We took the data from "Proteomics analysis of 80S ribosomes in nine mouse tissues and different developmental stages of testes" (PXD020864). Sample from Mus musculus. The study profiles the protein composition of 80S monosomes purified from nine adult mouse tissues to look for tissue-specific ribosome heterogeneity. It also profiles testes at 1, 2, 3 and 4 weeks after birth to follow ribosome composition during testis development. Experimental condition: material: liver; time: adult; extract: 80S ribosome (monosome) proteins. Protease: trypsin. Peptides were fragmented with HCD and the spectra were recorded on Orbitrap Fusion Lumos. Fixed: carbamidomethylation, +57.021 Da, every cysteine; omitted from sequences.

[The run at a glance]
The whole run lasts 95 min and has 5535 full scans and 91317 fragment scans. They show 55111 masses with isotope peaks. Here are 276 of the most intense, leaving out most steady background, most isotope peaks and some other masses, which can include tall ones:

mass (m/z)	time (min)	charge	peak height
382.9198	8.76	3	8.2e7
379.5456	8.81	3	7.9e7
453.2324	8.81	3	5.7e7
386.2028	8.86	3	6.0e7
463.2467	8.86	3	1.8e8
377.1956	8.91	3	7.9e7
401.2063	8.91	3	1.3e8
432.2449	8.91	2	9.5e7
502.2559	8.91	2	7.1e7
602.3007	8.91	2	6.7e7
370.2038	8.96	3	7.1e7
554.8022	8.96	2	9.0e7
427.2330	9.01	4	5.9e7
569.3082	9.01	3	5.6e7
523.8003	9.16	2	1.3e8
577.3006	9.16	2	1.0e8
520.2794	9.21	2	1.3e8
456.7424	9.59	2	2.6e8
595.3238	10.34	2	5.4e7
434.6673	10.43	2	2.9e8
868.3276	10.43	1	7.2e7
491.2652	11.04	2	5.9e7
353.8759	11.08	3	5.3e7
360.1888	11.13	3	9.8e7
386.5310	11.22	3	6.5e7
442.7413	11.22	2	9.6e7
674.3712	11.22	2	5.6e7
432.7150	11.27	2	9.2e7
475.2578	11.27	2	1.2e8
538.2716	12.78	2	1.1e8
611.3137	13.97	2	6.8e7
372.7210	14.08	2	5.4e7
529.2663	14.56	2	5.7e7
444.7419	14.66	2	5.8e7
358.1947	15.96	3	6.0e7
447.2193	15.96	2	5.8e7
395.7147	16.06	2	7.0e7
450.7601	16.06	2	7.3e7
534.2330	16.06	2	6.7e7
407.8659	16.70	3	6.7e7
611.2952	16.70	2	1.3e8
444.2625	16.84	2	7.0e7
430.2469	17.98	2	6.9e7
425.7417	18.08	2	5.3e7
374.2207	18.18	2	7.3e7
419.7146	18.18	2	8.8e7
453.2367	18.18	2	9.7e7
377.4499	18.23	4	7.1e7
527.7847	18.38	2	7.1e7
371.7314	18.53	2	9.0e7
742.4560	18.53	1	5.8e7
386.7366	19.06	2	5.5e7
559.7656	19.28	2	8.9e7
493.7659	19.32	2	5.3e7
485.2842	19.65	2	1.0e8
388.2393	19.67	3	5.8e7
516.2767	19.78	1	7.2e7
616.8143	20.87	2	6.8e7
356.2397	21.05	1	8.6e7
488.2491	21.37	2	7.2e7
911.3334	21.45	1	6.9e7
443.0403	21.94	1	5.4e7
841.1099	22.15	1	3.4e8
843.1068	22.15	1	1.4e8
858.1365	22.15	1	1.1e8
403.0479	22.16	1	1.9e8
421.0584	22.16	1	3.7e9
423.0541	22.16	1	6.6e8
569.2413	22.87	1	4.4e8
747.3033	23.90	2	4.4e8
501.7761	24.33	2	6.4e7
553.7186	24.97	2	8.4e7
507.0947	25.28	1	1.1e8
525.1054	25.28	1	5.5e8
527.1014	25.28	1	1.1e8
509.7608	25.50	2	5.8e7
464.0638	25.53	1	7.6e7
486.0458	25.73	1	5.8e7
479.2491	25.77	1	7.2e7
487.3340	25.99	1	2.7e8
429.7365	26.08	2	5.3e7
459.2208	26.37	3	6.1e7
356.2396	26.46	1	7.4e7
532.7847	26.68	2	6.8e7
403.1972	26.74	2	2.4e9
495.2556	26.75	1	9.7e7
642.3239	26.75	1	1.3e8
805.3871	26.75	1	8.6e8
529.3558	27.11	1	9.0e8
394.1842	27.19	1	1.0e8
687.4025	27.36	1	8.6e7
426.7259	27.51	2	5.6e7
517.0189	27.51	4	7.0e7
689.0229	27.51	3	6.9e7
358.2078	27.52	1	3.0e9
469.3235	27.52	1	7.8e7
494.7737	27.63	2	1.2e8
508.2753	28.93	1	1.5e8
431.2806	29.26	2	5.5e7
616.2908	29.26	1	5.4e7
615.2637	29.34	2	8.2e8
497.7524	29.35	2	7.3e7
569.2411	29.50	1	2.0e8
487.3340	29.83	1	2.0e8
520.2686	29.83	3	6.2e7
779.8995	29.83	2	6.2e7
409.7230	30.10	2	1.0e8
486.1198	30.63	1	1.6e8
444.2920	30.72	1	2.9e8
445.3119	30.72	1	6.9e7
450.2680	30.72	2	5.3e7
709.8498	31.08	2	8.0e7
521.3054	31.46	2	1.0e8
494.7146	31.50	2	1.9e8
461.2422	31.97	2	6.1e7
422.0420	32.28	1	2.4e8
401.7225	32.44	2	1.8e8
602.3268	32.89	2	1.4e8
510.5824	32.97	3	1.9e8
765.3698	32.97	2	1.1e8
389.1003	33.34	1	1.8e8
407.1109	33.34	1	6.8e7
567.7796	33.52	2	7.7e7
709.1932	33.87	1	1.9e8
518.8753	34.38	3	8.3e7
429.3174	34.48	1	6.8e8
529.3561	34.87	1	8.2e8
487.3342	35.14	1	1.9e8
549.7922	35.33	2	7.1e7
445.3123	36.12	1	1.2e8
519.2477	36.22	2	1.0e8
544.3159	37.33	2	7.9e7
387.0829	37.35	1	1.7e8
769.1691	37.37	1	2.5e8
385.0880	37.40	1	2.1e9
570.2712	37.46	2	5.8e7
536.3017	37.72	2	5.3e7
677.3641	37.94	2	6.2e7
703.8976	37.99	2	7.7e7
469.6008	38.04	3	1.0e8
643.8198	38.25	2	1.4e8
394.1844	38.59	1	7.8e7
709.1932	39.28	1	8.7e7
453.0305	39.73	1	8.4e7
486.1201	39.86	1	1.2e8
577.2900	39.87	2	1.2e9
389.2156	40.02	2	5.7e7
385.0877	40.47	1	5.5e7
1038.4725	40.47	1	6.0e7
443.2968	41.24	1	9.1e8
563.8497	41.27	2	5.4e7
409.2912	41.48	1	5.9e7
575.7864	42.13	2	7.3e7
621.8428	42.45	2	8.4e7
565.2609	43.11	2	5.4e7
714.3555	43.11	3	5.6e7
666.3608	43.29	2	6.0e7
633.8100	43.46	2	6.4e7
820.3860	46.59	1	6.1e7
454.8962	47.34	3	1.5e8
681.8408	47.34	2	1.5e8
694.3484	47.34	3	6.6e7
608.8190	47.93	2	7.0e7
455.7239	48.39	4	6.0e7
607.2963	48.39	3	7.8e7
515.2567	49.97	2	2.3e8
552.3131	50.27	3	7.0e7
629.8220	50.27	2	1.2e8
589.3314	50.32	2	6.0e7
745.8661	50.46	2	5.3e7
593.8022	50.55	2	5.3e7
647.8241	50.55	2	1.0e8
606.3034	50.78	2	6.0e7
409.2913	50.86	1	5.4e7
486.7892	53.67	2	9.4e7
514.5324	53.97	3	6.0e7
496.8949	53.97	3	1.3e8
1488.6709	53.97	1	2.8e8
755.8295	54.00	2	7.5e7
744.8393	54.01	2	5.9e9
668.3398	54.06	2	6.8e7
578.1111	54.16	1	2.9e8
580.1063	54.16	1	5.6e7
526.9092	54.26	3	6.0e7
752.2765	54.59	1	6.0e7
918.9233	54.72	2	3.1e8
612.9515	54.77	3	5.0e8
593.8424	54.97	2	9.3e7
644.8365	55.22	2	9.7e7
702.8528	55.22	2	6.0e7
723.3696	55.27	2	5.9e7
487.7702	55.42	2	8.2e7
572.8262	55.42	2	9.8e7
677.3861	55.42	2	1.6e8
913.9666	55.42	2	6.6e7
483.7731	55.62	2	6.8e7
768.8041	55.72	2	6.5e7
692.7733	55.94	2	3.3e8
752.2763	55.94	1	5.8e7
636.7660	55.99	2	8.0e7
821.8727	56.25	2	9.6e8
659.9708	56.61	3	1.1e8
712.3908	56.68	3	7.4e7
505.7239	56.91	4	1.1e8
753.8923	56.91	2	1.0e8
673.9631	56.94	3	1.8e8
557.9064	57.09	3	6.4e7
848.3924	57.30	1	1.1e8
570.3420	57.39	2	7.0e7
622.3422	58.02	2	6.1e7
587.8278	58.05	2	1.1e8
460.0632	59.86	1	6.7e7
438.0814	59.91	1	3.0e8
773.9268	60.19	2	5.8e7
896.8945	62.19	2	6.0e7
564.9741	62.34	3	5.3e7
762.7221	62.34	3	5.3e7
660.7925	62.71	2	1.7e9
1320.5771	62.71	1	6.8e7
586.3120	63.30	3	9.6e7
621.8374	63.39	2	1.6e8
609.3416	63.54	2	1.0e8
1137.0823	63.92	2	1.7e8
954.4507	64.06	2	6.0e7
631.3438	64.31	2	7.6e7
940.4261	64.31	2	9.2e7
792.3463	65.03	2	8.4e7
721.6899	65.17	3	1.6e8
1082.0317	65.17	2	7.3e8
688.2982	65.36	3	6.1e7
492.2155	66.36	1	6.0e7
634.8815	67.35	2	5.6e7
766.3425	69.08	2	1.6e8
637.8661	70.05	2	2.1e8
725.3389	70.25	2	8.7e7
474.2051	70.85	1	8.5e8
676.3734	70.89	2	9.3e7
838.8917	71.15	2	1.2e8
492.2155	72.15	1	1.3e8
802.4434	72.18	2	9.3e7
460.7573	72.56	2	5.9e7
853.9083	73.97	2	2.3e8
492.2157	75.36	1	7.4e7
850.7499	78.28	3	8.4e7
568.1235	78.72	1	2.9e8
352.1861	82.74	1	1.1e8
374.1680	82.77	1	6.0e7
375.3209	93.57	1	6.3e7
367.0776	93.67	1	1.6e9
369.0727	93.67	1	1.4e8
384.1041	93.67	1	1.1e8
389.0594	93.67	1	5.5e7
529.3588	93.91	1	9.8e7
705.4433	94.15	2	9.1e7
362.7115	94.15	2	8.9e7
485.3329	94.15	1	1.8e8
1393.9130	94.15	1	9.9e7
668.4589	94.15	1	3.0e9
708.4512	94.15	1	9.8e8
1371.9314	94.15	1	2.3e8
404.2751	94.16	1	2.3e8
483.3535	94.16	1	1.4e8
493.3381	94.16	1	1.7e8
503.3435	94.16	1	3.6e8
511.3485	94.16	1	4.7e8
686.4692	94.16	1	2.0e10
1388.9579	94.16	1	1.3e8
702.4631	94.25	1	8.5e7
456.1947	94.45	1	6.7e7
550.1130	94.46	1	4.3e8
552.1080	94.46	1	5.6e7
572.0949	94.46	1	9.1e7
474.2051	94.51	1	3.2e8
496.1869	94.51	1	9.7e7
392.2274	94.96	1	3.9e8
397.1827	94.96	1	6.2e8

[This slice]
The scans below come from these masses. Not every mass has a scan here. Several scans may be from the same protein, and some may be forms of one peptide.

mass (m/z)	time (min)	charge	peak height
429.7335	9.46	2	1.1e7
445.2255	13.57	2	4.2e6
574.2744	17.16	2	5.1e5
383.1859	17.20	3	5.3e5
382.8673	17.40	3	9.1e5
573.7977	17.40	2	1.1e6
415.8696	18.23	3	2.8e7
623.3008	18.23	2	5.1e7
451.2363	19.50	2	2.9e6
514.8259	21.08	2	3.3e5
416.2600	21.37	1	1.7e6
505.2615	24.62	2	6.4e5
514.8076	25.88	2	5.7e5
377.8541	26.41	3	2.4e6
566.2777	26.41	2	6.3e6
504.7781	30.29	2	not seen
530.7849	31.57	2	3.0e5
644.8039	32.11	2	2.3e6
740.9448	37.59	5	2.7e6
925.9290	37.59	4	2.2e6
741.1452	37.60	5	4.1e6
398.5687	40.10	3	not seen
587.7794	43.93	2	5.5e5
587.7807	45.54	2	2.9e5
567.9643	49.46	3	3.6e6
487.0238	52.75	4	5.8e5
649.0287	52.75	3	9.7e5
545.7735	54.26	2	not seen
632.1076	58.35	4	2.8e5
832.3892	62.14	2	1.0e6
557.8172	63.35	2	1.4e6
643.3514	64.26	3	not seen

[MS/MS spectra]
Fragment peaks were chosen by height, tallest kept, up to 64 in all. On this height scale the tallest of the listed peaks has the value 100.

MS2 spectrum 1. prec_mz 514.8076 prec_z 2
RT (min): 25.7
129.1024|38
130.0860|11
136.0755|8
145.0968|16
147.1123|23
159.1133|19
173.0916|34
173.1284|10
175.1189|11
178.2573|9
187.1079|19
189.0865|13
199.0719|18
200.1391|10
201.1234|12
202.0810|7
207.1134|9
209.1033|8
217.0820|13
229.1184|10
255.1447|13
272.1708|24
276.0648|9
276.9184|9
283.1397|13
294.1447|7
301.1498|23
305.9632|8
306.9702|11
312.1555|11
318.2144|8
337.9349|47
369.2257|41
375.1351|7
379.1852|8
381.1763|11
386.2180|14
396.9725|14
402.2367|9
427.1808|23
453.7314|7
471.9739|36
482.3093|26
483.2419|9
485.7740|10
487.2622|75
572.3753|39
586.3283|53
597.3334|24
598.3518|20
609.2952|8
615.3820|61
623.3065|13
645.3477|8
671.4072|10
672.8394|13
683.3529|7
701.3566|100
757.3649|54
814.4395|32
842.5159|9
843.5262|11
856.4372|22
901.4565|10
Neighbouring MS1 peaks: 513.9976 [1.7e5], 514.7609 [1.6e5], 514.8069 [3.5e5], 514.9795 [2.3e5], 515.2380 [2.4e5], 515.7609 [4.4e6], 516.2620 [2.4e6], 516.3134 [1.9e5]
Best hit: VSNLPTVK[+43.0058]K
ID confidence: high, 90%
Alternatives: none close
Source protein: Glutathione S-transferase A3 (Gsta3, P30115)
Interpreted peaks: 129.10 = y1-H2O, 130.09 = y1-NH3, 147.11 = y1, 159.11 = a2, 187.11 = b2, 283.14 = b3-H2O, 301.15 = b3, 318.21 = y2, 598.35 = y5-NH3, 615.38 = y5, 842.52 = y7

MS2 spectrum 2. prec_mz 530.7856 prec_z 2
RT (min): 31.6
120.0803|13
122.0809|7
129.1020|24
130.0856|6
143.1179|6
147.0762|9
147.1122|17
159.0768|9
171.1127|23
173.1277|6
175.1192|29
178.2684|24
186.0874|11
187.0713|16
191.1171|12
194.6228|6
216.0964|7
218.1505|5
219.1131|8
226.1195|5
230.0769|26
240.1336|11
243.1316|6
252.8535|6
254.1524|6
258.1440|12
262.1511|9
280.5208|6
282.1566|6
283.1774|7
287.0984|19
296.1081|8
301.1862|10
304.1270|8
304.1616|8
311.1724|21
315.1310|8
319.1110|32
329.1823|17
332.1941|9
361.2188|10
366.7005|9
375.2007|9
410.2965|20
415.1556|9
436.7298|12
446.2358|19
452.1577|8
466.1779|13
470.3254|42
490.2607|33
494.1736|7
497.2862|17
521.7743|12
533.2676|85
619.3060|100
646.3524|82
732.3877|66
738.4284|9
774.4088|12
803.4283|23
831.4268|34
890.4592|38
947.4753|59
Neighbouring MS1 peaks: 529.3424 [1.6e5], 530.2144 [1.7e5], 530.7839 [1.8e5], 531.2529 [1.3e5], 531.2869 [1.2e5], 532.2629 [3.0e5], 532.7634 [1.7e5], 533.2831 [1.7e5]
Best hit: LGSAIEEVSR
ID confidence: very high, 99%
Alternatives: none close
Source protein: C-type lectin domain family 4 member G (Clec4g, Q8BNX1)
Interpreted peaks: 143.12 = a2, 159.08 = internal SA, 171.11 = b2, 175.12 = y1, 216.10 = internal GSA, 240.13 = b3-H2O, 258.14 = b3, 262.15 = y2, 301.19 = a4, 311.17 = b4-H2O, 329.18 = b4, 361.22 = y3, 366.70 = y6++, 436.73 = y8-H2O++, 490.26 = y4, 521.77 = parent-H2O++, 619.31 = y5, 732.39 = y6, 803.43 = y7, 890.46 = y8, 947.48 = y9

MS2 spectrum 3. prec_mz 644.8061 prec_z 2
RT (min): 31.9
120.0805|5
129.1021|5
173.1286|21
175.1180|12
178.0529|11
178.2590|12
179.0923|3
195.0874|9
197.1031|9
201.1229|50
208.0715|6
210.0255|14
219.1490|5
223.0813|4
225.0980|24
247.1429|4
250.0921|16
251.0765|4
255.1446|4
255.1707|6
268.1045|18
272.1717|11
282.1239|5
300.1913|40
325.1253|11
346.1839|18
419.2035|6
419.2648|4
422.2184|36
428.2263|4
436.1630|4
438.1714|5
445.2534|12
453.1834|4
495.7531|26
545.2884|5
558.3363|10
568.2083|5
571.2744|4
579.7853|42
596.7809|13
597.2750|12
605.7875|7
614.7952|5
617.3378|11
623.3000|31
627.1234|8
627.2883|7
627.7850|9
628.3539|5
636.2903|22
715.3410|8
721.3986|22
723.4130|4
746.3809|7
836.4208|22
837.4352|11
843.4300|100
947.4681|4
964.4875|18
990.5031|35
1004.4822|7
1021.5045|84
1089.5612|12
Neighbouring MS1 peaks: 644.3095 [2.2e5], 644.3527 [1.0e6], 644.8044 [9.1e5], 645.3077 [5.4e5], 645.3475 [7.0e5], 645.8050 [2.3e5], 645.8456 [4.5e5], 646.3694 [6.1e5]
Best hit: [+43.0058]-SHGQDYLVGNR
ID confidence: high, 85%
Alternatives: none close
Source protein: Glutathione S-transferase A3 (Gsta3, P30115) (or a close relative)
Interpreted peaks: 175.12 = y1, 250.09 = b2-H2O, 268.10 = b2, 325.13 = b3, 346.18 = y3, 428.23 = y4-NH3, 436.16 = b4-NH3, 438.17 = internal HGQD, 445.25 = y4, 453.18 = b4, 558.34 = y5, 568.21 = b5, 571.27 = y10-NH3++, 579.79 = y10++, 636.29 = parent-NH3++, 721.40 = y6, 836.42 = y7, 947.47 = y8-NH3, 964.49 = y8, 1004.48 = y9-NH3, 1021.50 = y9

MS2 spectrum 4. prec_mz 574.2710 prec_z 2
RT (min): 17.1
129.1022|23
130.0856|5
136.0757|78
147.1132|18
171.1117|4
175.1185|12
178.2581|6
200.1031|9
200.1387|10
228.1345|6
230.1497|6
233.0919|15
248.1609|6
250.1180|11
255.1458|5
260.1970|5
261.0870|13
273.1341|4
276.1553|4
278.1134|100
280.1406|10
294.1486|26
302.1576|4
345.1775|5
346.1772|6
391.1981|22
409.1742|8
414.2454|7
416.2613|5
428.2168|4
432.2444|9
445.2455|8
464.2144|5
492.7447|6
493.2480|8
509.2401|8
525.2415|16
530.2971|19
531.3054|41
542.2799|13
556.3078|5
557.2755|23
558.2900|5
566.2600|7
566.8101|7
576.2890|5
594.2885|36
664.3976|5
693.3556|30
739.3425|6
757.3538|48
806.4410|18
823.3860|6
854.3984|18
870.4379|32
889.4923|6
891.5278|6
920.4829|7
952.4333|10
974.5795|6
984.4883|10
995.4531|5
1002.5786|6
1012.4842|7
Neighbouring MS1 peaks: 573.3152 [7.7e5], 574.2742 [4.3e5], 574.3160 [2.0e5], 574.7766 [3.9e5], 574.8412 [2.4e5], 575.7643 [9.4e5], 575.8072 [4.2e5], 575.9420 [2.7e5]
Best hit: YNLYGKDM[+15.9949]K
ID confidence: high, 90%
Alternatives: none close
Source protein: Glutathione S-transferase A3 (Gsta3, P30115)
Interpreted peaks: 129.10 = y1-H2O, 130.09 = y1-NH3, 136.08 = imm Y, 147.11 = y1, 200.14 = internal NL-CO, 228.13 = internal NL, 230.15 = y2-CH4SO, 250.12 = a2, 261.09 = b2-NH3, 278.11 = b2, 294.15 = y2, 345.18 = y3-CH4SO, 391.20 = b3, 409.17 = y3, 464.21 = internal YGKD, 492.74 = y8++, 493.25 = y8++ M+1, 530.30 = y5-CH4SO, 542.28 = parent-CH4SO++, 594.29 = y5, 693.36 = y6-CH4SO, 739.34 = y6-H2O, 757.35 = y6, 806.44 = y7-CH4SO, 854.40 = b7, 870.44 = y7, 920.48 = y8-CH4SO, 984.49 = y8

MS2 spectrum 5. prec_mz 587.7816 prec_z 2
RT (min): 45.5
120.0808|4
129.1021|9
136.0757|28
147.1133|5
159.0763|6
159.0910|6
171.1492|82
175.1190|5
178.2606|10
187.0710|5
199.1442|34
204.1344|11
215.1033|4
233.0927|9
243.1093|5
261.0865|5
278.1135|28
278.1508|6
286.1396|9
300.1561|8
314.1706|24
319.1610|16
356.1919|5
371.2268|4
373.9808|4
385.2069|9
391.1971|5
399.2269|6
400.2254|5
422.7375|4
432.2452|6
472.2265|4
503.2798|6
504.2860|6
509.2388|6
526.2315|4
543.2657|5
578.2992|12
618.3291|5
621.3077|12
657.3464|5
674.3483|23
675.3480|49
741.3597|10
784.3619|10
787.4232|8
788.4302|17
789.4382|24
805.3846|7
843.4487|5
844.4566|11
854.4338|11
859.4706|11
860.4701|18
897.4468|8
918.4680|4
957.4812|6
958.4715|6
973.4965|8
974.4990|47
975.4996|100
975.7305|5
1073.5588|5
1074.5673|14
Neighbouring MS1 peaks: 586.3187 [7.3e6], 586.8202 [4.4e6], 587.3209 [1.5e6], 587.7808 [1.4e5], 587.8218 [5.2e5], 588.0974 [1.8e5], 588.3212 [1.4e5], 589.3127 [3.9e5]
Best hit: YNLYGK[+43.0058]DMK
ID confidence: low, 40%
Alternatives: none close
Source protein: Glutathione S-transferase A3 (Gsta3, P30115), if the peptide is right
Interpreted peaks: 129.10 = y1-H2O, 136.08 = imm Y, 147.11 = y1, 261.09 = b2-NH3, 278.11 = b2, 278.15 = y2, 391.20 = b3, 621.31 = y5, 784.36 = y6, 897.45 = y7

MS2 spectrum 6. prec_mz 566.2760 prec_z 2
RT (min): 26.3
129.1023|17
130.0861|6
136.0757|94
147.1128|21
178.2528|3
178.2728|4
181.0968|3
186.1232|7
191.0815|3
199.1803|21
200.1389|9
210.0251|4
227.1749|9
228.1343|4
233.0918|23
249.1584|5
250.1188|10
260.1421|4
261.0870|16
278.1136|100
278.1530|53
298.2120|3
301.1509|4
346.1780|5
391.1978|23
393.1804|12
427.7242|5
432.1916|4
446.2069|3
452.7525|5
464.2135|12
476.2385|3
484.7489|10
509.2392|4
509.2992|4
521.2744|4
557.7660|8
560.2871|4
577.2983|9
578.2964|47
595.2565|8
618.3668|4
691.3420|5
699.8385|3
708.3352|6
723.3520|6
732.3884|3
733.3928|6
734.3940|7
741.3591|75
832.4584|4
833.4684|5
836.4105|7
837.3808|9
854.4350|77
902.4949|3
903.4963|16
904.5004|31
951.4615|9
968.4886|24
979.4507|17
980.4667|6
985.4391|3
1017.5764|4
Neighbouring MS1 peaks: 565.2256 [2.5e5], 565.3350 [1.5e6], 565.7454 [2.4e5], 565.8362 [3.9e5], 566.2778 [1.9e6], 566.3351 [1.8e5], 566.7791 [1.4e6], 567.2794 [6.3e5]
Compared with scan 4, this peptide measures about 15.99 Da lighter. The peaks in common include that scan's b2, b3 and y1. Shifted by that mass: scan 4's y2 to 278.15, y3 to 393.18, y5 to 578.30, y6 to 741.36, y8 to 968.49.
Best hit: YNLYGKDMK
ID confidence: very high, 99%
Alternatives: none close
Source protein: Glutathione S-transferase A3 (Gsta3, P30115)
Interpreted peaks: 129.10 = y1-H2O, 130.09 = y1-NH3, 136.08 = imm Y, 147.11 = y1, 186.12 = internal GK, 200.14 = internal NL-CO, 228.13 = internal NL, 250.12 = a2, 260.14 = y2-H2O, 261.09 = b2-NH3, 278.11 = b2, 278.15 = y2, 301.15 = internal GKD, 391.20 = b3, 393.18 = y3, 427.72 = y7++, 432.19 = internal GKDM, 464.21 = internal YGKD, 476.24 = y8-NH3++, 484.75 = y8++, 521.27 = y4, 557.77 = parent-NH3++, 560.29 = y5-H2O, 578.30 = y5, 723.35 = y6-H2O, 741.36 = y6, 837.38 = b7-NH3, 951.46 = y8-NH3, 968.49 = y8, 985.44 = b8

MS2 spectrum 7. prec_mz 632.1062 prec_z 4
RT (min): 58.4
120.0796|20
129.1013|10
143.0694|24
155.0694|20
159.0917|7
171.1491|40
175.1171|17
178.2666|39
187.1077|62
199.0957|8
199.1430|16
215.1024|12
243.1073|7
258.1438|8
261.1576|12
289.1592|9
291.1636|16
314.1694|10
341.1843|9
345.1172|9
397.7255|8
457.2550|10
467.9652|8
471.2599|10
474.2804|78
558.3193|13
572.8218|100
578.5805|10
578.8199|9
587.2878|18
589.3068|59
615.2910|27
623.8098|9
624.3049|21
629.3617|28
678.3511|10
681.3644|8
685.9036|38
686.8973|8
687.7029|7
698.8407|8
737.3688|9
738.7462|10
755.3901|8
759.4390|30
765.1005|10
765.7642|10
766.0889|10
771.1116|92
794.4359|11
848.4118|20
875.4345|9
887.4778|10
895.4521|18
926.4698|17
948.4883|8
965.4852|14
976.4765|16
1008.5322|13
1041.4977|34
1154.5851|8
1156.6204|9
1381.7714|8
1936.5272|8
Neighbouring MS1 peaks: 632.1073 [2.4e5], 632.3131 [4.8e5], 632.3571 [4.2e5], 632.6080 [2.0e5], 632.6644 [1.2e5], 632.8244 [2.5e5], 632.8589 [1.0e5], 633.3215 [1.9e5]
Best hit: DVPIRQGEIFLLPARVPHSPQR
ID confidence: high, 90%
Alternatives: none close
Source protein: 3-hydroxyanthranilate 3,4-dioxygenase (Haao, Q78JT3)
Interpreted peaks: 120.08 = imm F, 175.12 = y1, 187.11 = a2, 215.10 = b2, 572.82 = y10++, 578.58 = y20++++, 629.36 = y11++, 681.36 = internal PIRQGE, 685.90 = y12++, 738.75 = y19+++, 759.44 = y13++, 771.11 = y20+++, 895.45 = b8, 1008.53 = b9, 1381.77 = b12

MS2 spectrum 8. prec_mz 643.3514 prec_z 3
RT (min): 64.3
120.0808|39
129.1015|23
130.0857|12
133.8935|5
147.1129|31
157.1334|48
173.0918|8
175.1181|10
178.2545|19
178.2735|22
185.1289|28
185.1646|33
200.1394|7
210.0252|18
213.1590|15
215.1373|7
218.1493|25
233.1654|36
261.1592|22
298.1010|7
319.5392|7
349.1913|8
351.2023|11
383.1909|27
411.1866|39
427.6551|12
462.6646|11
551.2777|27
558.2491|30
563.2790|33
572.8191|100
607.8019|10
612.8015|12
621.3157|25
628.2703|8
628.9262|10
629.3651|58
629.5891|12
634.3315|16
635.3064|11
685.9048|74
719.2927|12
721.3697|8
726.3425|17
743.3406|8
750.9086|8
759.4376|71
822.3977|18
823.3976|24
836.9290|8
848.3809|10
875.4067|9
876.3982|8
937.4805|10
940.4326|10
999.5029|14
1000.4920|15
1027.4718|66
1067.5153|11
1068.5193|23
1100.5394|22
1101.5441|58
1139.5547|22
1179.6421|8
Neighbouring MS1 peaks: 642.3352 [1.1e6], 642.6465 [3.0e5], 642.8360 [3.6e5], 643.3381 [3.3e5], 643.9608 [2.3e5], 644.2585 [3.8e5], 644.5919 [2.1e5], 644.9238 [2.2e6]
Against scan 7, the neutral mass is about 597.36 Da lighter. Shared peaks include scan 7's y1, y10++, y11++, y12++ and y13++.
Best hit: [-17.0265]-QGEIFLLPARVPHSPQR
ID confidence: high, 90%
Alternatives: none close
Source protein: 3-hydroxyanthranilate 3,4-dioxygenase (Haao, Q78JT3)
Interpreted peaks: 120.08 = imm F, 175.12 = y1, 298.10 = b3, 383.19 = a4, 411.19 = b4, 558.25 = b5, 572.82 = y10++, 629.37 = y11++, 685.90 = y12++, 721.37 = y6, 759.44 = y13++

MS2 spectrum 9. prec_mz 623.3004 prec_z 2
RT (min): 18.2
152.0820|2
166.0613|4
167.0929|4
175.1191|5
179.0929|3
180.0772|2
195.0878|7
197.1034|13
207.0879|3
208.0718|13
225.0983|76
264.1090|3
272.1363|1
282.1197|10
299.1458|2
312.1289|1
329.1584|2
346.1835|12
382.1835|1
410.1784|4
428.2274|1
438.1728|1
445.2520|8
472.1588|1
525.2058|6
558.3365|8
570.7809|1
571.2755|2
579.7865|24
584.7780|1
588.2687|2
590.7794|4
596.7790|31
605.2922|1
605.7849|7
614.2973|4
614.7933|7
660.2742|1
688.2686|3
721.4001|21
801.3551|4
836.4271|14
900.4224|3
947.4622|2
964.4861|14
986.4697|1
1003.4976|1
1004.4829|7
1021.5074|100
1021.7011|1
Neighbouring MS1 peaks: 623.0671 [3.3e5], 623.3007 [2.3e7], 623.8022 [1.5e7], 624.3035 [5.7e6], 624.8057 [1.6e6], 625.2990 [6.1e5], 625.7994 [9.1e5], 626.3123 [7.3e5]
Against scan 3, this peptide measures about 43.01 Da lighter. Recurring here: that scan's y3, y4, y5, y6, y7, y8, y9 and y10++. Moved by the same mass: that scan's b2 to 225.10, b3 to 282.12, b4 to 410.18, b5 to 525.21.
Best hit: SHGQDYLVGNR
ID confidence: very high, 99%
Alternatives: none close
Source protein: Glutathione S-transferase A3 (Gsta3, P30115) (or a close relative)
Interpreted peaks: 167.09 = internal HG-CO, 175.12 = y1, 195.09 = internal HG, 197.10 = a2, 207.09 = b2-H2O, 225.10 = b2, 264.11 = b3-H2O, 272.14 = y2-NH3, 282.12 = b3, 329.16 = y3-NH3, 346.18 = y3, 382.18 = a4, 410.18 = b4, 428.23 = y4-NH3, 438.17 = internal HGQD, 445.25 = y4, 525.21 = b5, 558.34 = y5, 570.78 = y10-H2O++, 571.28 = y10-NH3++, 579.79 = y10++, 614.30 = parent-H2O++, 614.79 = parent-NH3++, 660.27 = a6, 688.27 = b6, 721.40 = y6, 801.36 = b7, 836.43 = y7, 900.42 = b8, 947.46 = y8-NH3, 964.49 = y8, 1003.50 = y9-H2O, 1004.48 = y9-NH3, 1021.51 = y9

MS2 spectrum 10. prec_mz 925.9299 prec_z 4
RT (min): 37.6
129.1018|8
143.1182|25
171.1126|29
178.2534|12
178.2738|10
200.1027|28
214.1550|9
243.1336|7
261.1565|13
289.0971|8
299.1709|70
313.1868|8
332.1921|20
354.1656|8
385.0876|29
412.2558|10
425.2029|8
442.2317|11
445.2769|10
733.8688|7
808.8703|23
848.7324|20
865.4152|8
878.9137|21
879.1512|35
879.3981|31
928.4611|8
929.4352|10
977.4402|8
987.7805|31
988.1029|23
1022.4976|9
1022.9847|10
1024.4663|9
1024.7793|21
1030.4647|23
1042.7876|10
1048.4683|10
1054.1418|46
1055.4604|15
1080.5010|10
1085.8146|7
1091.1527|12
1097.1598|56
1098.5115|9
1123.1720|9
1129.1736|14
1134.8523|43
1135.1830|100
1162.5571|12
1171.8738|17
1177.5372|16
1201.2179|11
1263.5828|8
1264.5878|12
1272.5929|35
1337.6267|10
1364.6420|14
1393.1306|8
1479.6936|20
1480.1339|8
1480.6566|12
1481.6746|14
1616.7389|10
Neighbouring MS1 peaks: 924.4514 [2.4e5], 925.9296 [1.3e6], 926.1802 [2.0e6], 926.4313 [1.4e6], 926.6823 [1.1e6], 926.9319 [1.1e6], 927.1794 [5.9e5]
Best hit: VAQLEAQCQEPCKDSVQIHDTTGKDCQEIANK
ID confidence: very high, 99%
Alternatives: none close
Source protein: Fibrinogen gamma chain (Fgg, Q8VCM7)
Interpreted peaks: 129.10 = y1-H2O, 143.12 = a2, 171.11 = b2, 200.10 = internal AQ, 243.13 = internal LE, 261.16 = y2, 289.10 = internal QC, 299.17 = b3, 313.19 = internal AQL, 332.19 = y3, 412.26 = b4, 442.23 = internal AQLE, 445.28 = y4, 808.87 = y14++, 848.73 = y22+++, 865.42 = y15++, 929.44 = y16++, 977.44 = y8, 987.78 = y25+++, 1022.50 = y18++, 1030.46 = y26+++, 1054.14 = y27+++, 1097.16 = y28+++, 1134.85 = y29+++, 1135.18 = y29+++ M+1, 1162.56 = y10, 1177.54 = y30+++, 1201.22 = y31+++, 1263.58 = y11, 1264.59 = y11 M+1, 1272.59 = y22++, 1364.64 = y12, 1479.69 = y13, 1616.74 = y14

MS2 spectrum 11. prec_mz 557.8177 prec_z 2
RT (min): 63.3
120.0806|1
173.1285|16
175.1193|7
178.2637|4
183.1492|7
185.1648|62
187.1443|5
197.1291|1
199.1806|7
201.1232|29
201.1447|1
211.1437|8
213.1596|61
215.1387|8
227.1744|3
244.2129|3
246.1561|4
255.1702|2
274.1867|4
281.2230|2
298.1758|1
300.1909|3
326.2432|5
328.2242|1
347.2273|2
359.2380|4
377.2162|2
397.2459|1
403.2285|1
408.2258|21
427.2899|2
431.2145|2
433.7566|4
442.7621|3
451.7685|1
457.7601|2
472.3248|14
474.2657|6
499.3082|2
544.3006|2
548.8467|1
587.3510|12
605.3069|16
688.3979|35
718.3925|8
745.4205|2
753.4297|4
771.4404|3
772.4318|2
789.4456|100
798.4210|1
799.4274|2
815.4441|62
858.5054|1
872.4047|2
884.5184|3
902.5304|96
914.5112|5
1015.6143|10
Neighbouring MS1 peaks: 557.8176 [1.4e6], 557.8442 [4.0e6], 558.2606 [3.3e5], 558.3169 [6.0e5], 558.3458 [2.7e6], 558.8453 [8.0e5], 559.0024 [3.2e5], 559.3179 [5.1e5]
Best hit: SLVPLMAEVR
ID confidence: very high, 99%
Alternatives: none close
Source protein: Guanidino acid hydrolase, mitochondrial (Agmat, A2AS89)
Interpreted peaks: 173.13 = a2, 175.12 = y1, 201.12 = b2, 274.19 = y2, 300.19 = b3, 397.25 = b4, 403.23 = y3, 408.23 = y7++, 457.76 = y8++, 474.27 = y4, 605.31 = y5, 718.39 = y6, 798.42 = y7-NH3, 815.44 = y7, 914.51 = y8
Likely co-fragmented peptide: VLITTDLLAR, charge 2, m/z 557.84; its peaks: 213.16 = b2, 246.16 = y2, 326.24 = b3, 359.24 = y3, 427.29 = b4, 472.32 = y4, 587.35 = y5, 688.40 = y6, 789.45 = y7, 902.53 = y8, 1015.61 = y9

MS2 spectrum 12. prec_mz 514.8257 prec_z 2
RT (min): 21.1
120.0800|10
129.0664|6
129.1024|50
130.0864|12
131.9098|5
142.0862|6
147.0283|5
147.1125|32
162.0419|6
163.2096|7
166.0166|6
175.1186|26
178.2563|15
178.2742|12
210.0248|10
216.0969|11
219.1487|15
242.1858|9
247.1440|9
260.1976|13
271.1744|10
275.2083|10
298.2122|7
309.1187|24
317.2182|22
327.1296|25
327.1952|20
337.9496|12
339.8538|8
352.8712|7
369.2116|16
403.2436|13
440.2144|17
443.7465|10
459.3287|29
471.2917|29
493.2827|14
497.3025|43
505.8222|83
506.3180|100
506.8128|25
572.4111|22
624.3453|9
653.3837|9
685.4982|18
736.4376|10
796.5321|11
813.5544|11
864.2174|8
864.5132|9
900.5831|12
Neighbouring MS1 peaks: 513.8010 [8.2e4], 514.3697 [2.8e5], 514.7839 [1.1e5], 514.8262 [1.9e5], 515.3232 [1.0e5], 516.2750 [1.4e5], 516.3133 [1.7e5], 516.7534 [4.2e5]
Best hit: QSQLLALKK
ID confidence: very high, 99%
Alternatives: none close
Source protein: CDK5 regulatory subunit-associated protein 3 (Cdk5rap3, Q99LM2)
Interpreted peaks: 129.10 = y1-H2O, 130.09 = y1-NH3, 147.11 = y1, 216.10 = b2, 242.19 = internal LK, 275.21 = y2, 298.21 = internal LLA, 327.13 = b3-NH3, 440.21 = b4-NH3, 459.33 = y4, 505.82 = parent-H2O++, 506.32 = parent-NH3++, 572.41 = y5, 685.50 = y6, 736.44 = b7-H2O, 796.53 = y7-NH3, 813.55 = y7, 900.58 = y8

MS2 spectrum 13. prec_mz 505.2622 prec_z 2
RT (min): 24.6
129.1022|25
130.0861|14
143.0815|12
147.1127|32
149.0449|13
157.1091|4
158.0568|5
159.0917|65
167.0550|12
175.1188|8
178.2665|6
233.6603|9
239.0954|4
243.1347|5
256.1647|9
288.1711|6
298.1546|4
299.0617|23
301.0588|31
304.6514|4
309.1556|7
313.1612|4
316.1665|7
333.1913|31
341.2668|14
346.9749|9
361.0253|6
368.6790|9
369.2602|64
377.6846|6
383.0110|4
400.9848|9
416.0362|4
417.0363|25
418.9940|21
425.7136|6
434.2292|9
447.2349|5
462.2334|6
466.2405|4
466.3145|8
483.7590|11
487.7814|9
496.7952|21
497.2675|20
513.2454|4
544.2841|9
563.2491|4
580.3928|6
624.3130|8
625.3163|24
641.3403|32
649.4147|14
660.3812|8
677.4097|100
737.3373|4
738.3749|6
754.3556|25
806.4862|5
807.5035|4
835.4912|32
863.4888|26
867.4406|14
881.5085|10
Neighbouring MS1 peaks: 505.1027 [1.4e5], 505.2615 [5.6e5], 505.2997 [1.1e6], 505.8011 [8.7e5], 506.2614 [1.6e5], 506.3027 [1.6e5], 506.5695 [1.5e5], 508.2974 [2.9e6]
Best hit: [+43.0058]-VLEQGQHR
ID confidence: high, 85%
Alternatives: none close
Source protein: 3-hydroxyanthranilate 3,4-dioxygenase (Haao, Q78JT3)
Interpreted peaks: 143.08 = b1, 157.11 = y1-H2O, 175.12 = y1, 256.16 = b2, 304.65 = y5-NH3++, 313.16 = y5++, 368.68 = y6-H2O++, 377.68 = y6++, 425.71 = y7-NH3++, 434.23 = y7++, 625.32 = y5, 737.34 = y6-NH3, 754.36 = y6, 867.44 = y7

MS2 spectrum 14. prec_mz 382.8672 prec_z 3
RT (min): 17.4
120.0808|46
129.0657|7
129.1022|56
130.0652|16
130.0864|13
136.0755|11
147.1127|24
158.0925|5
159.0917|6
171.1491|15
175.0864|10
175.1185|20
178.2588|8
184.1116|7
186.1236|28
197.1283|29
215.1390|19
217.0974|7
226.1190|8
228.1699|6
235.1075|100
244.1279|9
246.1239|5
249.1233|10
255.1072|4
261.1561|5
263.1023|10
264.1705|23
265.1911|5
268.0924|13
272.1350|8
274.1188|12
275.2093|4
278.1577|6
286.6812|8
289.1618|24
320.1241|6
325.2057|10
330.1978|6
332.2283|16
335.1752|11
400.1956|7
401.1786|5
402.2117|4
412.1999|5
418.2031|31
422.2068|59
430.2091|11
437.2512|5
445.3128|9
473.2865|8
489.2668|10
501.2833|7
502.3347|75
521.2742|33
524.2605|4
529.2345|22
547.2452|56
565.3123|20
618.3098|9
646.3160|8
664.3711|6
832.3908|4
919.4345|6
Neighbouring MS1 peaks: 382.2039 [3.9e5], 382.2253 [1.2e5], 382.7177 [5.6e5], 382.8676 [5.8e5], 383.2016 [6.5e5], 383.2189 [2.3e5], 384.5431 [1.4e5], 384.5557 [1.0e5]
Best hit: VKSWVEENR
ID confidence: very high, 99%
Alternatives: none close
Source protein: 3-hydroxyanthranilate 3,4-dioxygenase (Haao, Q78JT3)
Interpreted peaks: 158.09 = y1-NH3, 159.09 = imm W, 175.12 = y1, 228.17 = b2, 272.14 = y2-NH3, 289.16 = y2, 400.20 = y3-H2O, 401.18 = y3-NH3, 402.21 = internal KSW, 418.20 = y3, 473.29 = a4, 501.28 = b4, 524.26 = y8++, 529.23 = y4-H2O, 547.25 = y4, 646.32 = y5, 832.39 = y6, 919.43 = y7

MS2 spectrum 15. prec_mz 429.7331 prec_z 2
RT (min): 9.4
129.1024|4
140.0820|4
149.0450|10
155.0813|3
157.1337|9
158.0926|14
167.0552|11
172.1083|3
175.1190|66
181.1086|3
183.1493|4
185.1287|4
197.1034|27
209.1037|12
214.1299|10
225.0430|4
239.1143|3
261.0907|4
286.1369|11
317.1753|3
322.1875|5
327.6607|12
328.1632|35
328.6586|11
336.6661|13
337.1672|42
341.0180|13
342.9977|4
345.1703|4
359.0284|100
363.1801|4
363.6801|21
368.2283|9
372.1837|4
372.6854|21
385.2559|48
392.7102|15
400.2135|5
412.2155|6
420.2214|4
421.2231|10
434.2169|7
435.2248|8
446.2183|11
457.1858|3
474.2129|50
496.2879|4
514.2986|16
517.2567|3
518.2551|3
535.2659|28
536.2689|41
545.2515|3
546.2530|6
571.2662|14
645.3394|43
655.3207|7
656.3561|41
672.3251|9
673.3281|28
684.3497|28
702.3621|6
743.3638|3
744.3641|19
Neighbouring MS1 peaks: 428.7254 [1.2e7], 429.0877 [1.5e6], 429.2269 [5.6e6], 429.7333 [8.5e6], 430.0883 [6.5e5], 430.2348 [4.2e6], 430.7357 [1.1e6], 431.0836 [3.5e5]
Best hit: GRMEPIR
ID confidence: very high, 99%
Alternatives: none close
Source protein: Glutathione S-transferase A3 (Gsta3, P30115)
Interpreted peaks: 158.09 = y1-NH3, 175.12 = y1, 197.10 = b2-NH3, 214.13 = b2, 286.14 = b5++, 317.18 = a3, 345.17 = b3, 368.23 = y3-NH3, 385.26 = y3, 392.71 = y6-NH3++, 421.22 = parent-NH3++, 446.22 = a4, 457.19 = b4-NH3, 474.21 = b4, 496.29 = y4-H2O, 514.30 = y4, 571.27 = b5, 645.34 = y5, 656.36 = a6, 684.35 = b6

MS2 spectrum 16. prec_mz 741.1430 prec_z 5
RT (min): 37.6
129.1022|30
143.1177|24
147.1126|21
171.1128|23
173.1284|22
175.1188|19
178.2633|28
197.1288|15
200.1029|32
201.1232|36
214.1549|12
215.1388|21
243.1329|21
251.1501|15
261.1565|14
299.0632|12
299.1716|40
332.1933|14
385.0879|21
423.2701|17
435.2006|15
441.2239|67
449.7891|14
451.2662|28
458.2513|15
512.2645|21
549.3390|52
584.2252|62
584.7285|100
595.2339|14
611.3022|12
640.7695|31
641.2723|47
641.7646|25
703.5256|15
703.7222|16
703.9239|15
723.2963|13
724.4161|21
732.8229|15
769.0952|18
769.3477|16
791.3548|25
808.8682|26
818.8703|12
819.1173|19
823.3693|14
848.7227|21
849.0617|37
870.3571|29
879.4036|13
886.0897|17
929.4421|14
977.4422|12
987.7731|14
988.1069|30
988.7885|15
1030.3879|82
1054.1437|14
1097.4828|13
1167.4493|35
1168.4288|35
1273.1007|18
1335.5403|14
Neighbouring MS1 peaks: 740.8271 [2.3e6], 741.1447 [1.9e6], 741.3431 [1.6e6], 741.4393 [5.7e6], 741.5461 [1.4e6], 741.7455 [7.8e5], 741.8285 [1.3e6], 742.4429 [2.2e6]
Best hit: VAQLEAQCQEPCKDSVQIHDTTGKDCQEIANK isolated at M+1
ID confidence: low, 60%
Alternatives: VAQLEAQCQ[+0.9840]EPCKDSVQIHDTTGKDCQEIANK [very low, 10%]; VAQLEAQ[+0.9840]CQEPCKDSVQIHDTTGKDCQEIANK [very low, 10%]
Source protein: Fibrinogen gamma chain (Fgg, Q8VCM7), if the peptide is right
Interpreted peaks for the first candidate: 129.10 = y1-H2O, 143.12 = a2, 147.11 = y1, 171.11 = b2, 261.16 = y2, 299.17 = b3, 332.19 = y3, 808.87 = y14++, 848.72 = y22+++, 849.06 = y22+++ M+1, 929.44 = y16++, 977.44 = y8, 987.77 = y25+++, 988.11 = y25+++ M+1, 1054.14 = y27+++

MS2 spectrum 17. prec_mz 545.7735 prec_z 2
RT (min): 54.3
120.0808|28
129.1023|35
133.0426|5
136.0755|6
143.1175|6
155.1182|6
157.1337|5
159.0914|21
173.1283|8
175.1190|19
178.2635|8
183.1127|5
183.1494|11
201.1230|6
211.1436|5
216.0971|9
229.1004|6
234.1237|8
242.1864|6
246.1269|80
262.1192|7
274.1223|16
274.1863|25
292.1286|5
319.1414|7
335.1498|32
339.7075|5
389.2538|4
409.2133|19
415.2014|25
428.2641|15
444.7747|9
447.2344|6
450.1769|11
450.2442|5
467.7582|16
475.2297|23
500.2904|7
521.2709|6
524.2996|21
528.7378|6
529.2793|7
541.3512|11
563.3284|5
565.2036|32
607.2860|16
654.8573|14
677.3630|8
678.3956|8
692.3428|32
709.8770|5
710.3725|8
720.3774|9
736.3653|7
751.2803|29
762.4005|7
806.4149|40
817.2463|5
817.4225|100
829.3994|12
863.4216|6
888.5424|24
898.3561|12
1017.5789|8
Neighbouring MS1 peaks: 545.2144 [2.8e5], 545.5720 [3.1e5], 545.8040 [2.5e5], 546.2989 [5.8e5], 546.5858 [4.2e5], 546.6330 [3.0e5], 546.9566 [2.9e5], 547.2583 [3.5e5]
Best hit: CLPLSMDVR
ID confidence: moderate, 75%
Alternatives: none close
Source protein: Peroxisomal 2,4-dienoyl-CoA reductase [(3E)-enoyl-CoA-producing] (Decr2, Q9WV68), if the peptide is right
Interpreted peaks: 133.04 = a1, 175.12 = y1, 246.13 = a2, 274.12 = b2, 274.19 = y2, 409.21 = y7++, 607.29 = y5, 720.38 = y6, 817.42 = y7
Likely co-fragmented peptide: SKFSASQFWDDCR, charge 3, m/z 545.24; its peaks: 335.15 = y2, 450.18 = y3, 521.27 = b5, 565.20 = y4, 736.37 = b7, 751.28 = y5, 898.36 = y6

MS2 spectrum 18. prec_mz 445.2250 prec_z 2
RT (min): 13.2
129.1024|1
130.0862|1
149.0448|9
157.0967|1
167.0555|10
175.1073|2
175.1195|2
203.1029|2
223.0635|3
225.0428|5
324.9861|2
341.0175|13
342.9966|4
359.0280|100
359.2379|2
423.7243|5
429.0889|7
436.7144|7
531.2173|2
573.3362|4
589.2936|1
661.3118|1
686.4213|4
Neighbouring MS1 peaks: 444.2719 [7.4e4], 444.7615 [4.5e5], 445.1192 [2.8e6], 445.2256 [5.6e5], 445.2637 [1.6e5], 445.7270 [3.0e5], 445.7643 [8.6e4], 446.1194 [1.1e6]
Best hit: [+43.0058]-TRDDLAR
ID confidence: very low, 35%
Alternatives: none close
Source protein: Glutathione S-transferase A3 (Gsta3, P30115), if the peptide is right
Interpreted peaks: 175.12 = y1, 359.24 = y3, 436.71 = parent-NH3++, 531.22 = b4, 589.29 = y5

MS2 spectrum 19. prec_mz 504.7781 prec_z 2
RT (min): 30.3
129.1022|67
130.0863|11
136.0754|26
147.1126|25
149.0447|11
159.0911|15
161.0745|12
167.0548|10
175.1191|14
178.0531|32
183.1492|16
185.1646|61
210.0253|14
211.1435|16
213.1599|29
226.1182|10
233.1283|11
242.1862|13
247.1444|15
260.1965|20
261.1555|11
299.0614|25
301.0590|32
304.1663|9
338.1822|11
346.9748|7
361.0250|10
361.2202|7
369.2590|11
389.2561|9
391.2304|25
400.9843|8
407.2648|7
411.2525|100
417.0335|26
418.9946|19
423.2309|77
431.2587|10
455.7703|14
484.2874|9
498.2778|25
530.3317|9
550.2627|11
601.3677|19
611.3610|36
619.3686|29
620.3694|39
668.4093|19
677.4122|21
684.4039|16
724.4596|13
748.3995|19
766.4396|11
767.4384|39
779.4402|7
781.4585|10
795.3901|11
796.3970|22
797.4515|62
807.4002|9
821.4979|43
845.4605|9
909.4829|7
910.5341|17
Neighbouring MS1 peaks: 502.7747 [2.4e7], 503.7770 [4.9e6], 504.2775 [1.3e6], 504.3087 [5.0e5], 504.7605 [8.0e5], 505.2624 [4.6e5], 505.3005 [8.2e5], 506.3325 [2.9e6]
Best hit: VLFSFPGNK
ID confidence: high, 90%
Alternatives: none close
Source protein: TRPM8 channel-associated factor 2 (Tcaf2, Q921K8)
Interpreted peaks: 129.10 = y1-H2O, 130.09 = y1-NH3, 147.11 = y1, 185.16 = a2, 213.16 = b2, 261.16 = y2, 748.40 = b7, 796.40 = y7, 909.48 = y8
Likely co-fragmented peptide: GMPLLHSVR, charge 2, m/z 505.29; its peaks: 175.12 = y1, 361.22 = y3, 498.28 = y4, 611.36 = y5, 821.50 = y7

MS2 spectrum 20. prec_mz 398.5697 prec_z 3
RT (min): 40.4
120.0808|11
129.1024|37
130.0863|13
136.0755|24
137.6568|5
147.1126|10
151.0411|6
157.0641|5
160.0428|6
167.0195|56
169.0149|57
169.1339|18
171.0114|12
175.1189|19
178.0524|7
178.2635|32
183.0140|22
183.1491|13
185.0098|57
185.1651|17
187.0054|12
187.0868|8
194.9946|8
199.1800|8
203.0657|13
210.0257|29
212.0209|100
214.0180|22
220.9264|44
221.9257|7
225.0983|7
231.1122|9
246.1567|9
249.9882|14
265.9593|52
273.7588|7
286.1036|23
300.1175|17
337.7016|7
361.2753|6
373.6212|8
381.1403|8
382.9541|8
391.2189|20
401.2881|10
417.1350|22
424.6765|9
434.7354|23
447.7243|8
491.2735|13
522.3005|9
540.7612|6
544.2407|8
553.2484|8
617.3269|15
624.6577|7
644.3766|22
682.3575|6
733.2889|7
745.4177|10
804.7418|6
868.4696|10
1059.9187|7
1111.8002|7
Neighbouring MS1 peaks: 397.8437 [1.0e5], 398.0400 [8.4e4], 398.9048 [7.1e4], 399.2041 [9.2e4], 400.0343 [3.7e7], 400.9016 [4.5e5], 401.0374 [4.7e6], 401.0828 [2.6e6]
Best hit: VLLSHQDLLR
ID confidence: high, 90%
Alternatives: none close
Source protein: C-type lectin domain family 4 member G (Clec4g, Q8BNX1)
Interpreted peaks: 175.12 = y1, 185.17 = a2, 391.22 = y6++, 401.29 = y3, 434.74 = y7++, 491.27 = y8++, 644.38 = y5, 868.47 = y7

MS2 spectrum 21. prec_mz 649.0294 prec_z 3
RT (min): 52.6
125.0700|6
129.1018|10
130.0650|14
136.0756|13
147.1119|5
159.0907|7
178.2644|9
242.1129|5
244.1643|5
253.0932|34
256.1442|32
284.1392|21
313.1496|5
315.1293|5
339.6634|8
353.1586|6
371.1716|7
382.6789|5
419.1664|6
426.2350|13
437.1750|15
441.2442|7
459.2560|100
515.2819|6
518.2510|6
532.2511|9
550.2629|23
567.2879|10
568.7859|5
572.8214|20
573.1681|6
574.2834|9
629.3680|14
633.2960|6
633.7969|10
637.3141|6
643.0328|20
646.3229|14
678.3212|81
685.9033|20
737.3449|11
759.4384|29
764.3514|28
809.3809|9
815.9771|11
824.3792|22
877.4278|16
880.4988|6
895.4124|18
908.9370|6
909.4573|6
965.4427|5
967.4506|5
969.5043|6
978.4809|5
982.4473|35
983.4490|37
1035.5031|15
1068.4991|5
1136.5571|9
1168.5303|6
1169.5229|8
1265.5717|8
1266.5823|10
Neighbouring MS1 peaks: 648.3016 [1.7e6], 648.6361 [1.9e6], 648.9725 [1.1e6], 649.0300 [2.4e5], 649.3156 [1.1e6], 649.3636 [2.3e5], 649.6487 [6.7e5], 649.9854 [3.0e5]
Compared with scan 8, this peptide measures about 17.03 Da heavier. Recurring here: that scan's y10++, y11++, y12++ and y13++. Shifted by that mass: scan 8's b3 to 315.13.
Best hit: QGEIFLLPARVPHSPQR
ID confidence: high, 90%
Alternatives: none close
Source protein: 3-hydroxyanthranilate 3,4-dioxygenase (Haao, Q78JT3)
Interpreted peaks: 315.13 = b3, 515.28 = y9-H2O++, 572.82 = y10++, 629.37 = y11++, 643.03 = parent-H2O+++, 685.90 = y12++, 759.44 = y13++, 815.98 = y14++, 880.50 = y15++
Likely co-fragmented peptide: HDPSLQPWSASYDPGSAK, charge 3, m/z 648.30; its peaks: 147.11 = y1, 253.09 = b2, 437.18 = b4, 459.26 = y5, 550.26 = b5, 574.28 = y6, 678.32 = b6, 737.34 = y7, 824.38 = y8, 895.41 = y9, 982.45 = y10, 1168.53 = y11, 1265.57 = y12

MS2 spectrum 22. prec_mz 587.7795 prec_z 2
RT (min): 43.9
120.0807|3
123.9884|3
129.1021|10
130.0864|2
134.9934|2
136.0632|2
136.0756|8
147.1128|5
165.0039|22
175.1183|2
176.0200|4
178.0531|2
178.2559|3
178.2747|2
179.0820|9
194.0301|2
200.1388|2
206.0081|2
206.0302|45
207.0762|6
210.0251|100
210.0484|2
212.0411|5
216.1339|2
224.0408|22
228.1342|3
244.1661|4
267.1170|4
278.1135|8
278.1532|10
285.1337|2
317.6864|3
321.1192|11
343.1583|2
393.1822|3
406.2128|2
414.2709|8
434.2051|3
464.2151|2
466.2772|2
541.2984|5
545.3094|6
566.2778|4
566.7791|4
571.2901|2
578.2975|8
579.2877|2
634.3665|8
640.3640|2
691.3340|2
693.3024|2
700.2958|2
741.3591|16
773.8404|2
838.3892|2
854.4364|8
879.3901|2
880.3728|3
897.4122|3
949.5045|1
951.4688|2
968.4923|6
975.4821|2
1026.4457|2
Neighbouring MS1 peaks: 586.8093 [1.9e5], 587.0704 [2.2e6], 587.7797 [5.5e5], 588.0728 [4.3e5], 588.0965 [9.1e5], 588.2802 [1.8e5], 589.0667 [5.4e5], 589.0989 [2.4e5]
Against scan 6, this peptide measures about 43.01 Da heavier. Shared peaks include scan 6's y1, y2, y3, y5, y6 and y8. Shifted by that mass: scan 6's b2 to 321.12, b3 to 434.21.
Best hit: [+43.0058]-YNLYGKDMK
ID confidence: high, 85%
Alternatives: none close
Source protein: Glutathione S-transferase A3 (Gsta3, P30115)
Interpreted peaks: 129.10 = y1-H2O, 130.09 = y1-NH3, 136.08 = imm Y, 147.11 = y1, 179.08 = a1, 207.08 = b1, 278.15 = y2, 321.12 = b2, 393.18 = y3, 406.21 = a3, 434.21 = b3, 464.22 = internal YGKD, 578.30 = y5, 741.36 = y6, 854.44 = y7, 897.41 = b7, 951.47 = y8-NH3, 968.49 = y8

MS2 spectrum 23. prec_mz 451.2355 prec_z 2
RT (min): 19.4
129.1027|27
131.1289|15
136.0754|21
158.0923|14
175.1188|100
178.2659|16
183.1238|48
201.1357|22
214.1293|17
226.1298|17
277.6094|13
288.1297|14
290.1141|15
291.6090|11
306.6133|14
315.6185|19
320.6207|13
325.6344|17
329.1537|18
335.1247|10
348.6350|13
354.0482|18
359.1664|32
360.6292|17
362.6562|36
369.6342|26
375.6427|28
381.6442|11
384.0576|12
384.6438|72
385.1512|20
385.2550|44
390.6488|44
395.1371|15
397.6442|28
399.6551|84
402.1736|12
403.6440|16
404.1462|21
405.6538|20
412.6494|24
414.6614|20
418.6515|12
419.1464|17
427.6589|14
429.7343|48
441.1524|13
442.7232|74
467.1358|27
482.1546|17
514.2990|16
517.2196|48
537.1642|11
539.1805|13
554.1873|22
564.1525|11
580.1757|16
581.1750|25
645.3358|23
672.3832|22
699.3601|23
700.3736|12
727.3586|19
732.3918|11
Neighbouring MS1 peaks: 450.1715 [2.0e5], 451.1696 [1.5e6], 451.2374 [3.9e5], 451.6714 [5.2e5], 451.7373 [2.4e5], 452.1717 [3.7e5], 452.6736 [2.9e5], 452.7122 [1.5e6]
Compared with scan 15, this peptide measures about 43.00 Da heavier. The peaks in common include scan 15's y1, y3, y4 and y5. Moved by the same mass: scan 15's b4 to 517.22, b6 to 727.36.
Best hit: [+43.0058]-GRMEPIR
ID confidence: moderate, 75%
Alternatives: none close
Source protein: Glutathione S-transferase A3 (Gsta3, P30115), if the peptide is right
Interpreted peaks: 158.09 = y1-NH3, 175.12 = y1, 385.26 = y3, 442.72 = parent-NH3++, 514.30 = y4, 517.22 = b4, 645.34 = y5, 699.36 = a6, 727.36 = b6

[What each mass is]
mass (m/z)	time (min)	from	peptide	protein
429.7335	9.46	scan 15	GRMEPIR	Gsta3
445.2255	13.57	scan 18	[+43.0058]-TRDDLAR (only a guess)	Gsta3, if the peptide is right
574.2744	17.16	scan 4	YNLYGKDM[+15.9949]K	Gsta3
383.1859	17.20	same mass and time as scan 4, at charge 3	YNLYGKDM[+15.9949]K	Gsta3
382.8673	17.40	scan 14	VKSWVEENR	Haao
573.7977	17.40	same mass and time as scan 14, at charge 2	VKSWVEENR	Haao
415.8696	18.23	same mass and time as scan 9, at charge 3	SHGQDYLVGNR	Gsta3 (or a close relative)
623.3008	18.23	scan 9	SHGQDYLVGNR	Gsta3 (or a close relative)
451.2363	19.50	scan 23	[+43.0058]-GRMEPIR (uncertain)	Gsta3, if the peptide is right
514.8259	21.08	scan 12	QSQLLALKK	Cdk5rap3
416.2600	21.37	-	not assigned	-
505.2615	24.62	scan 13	[+43.0058]-VLEQGQHR	Haao
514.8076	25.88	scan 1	VSNLPTVK[+43.0058]K	Gsta3
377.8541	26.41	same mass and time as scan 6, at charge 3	YNLYGKDMK	Gsta3
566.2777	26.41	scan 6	YNLYGKDMK	Gsta3
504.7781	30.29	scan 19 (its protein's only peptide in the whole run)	VLFSFPGNK	Tcaf2 (rests on one peptide)
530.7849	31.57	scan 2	LGSAIEEVSR	Clec4g
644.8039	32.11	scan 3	[+43.0058]-SHGQDYLVGNR	Gsta3 (or a close relative)
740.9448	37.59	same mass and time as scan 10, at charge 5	VAQLEAQCQEPCKDSVQIHDTTGKDCQEIANK	Fgg
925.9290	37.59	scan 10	VAQLEAQCQEPCKDSVQIHDTTGKDCQEIANK	Fgg
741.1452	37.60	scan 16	VAQLEAQCQEPCKDSVQIHDTTGKDCQEIANK isolated at M+1 (uncertain)	Fgg, if the peptide is right
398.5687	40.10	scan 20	VLLSHQDLLR	Clec4g
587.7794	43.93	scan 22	[+43.0058]-YNLYGKDMK	Gsta3
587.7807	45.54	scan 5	YNLYGK[+43.0058]DMK (only a guess)	Gsta3, if the peptide is right
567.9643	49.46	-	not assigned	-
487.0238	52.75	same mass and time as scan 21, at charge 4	QGEIFLLPARVPHSPQR	Haao
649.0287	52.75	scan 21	QGEIFLLPARVPHSPQR	Haao
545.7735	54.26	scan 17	CLPLSMDVR (uncertain)	Decr2, if the peptide is right
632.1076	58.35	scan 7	DVPIRQGEIFLLPARVPHSPQR	Haao
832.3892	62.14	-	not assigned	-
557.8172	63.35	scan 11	SLVPLMAEVR	Agmat
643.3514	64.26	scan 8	[-17.0265]-QGEIFLLPARVPHSPQR	Haao

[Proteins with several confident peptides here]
- Scans 1, 3, 4, 6, 9, 15 and 22: 4 peptides of Glutathione S-transferase A3 (Gsta3, P30115). These scans cover residues 14-20, 79-87, 142-152 and 188-196 of its 221 residues. 1 of the peptides could also come from a close relative. Scans 5, 18 and 23 may belong here too.
- Scans 2 and 20: 2 peptides of C-type lectin domain family 4 member G (Clec4g, Q8BNX1). These scans cover residues 9-18 and 62-71 of its 294 residues.
- Scans 7, 8, 13, 14 and 21: 4 peptides of 3-hydroxyanthranilate 3,4-dioxygenase (Haao, Q78JT3). These scans cover residues 7-15 and 66-95 of its 286 residues.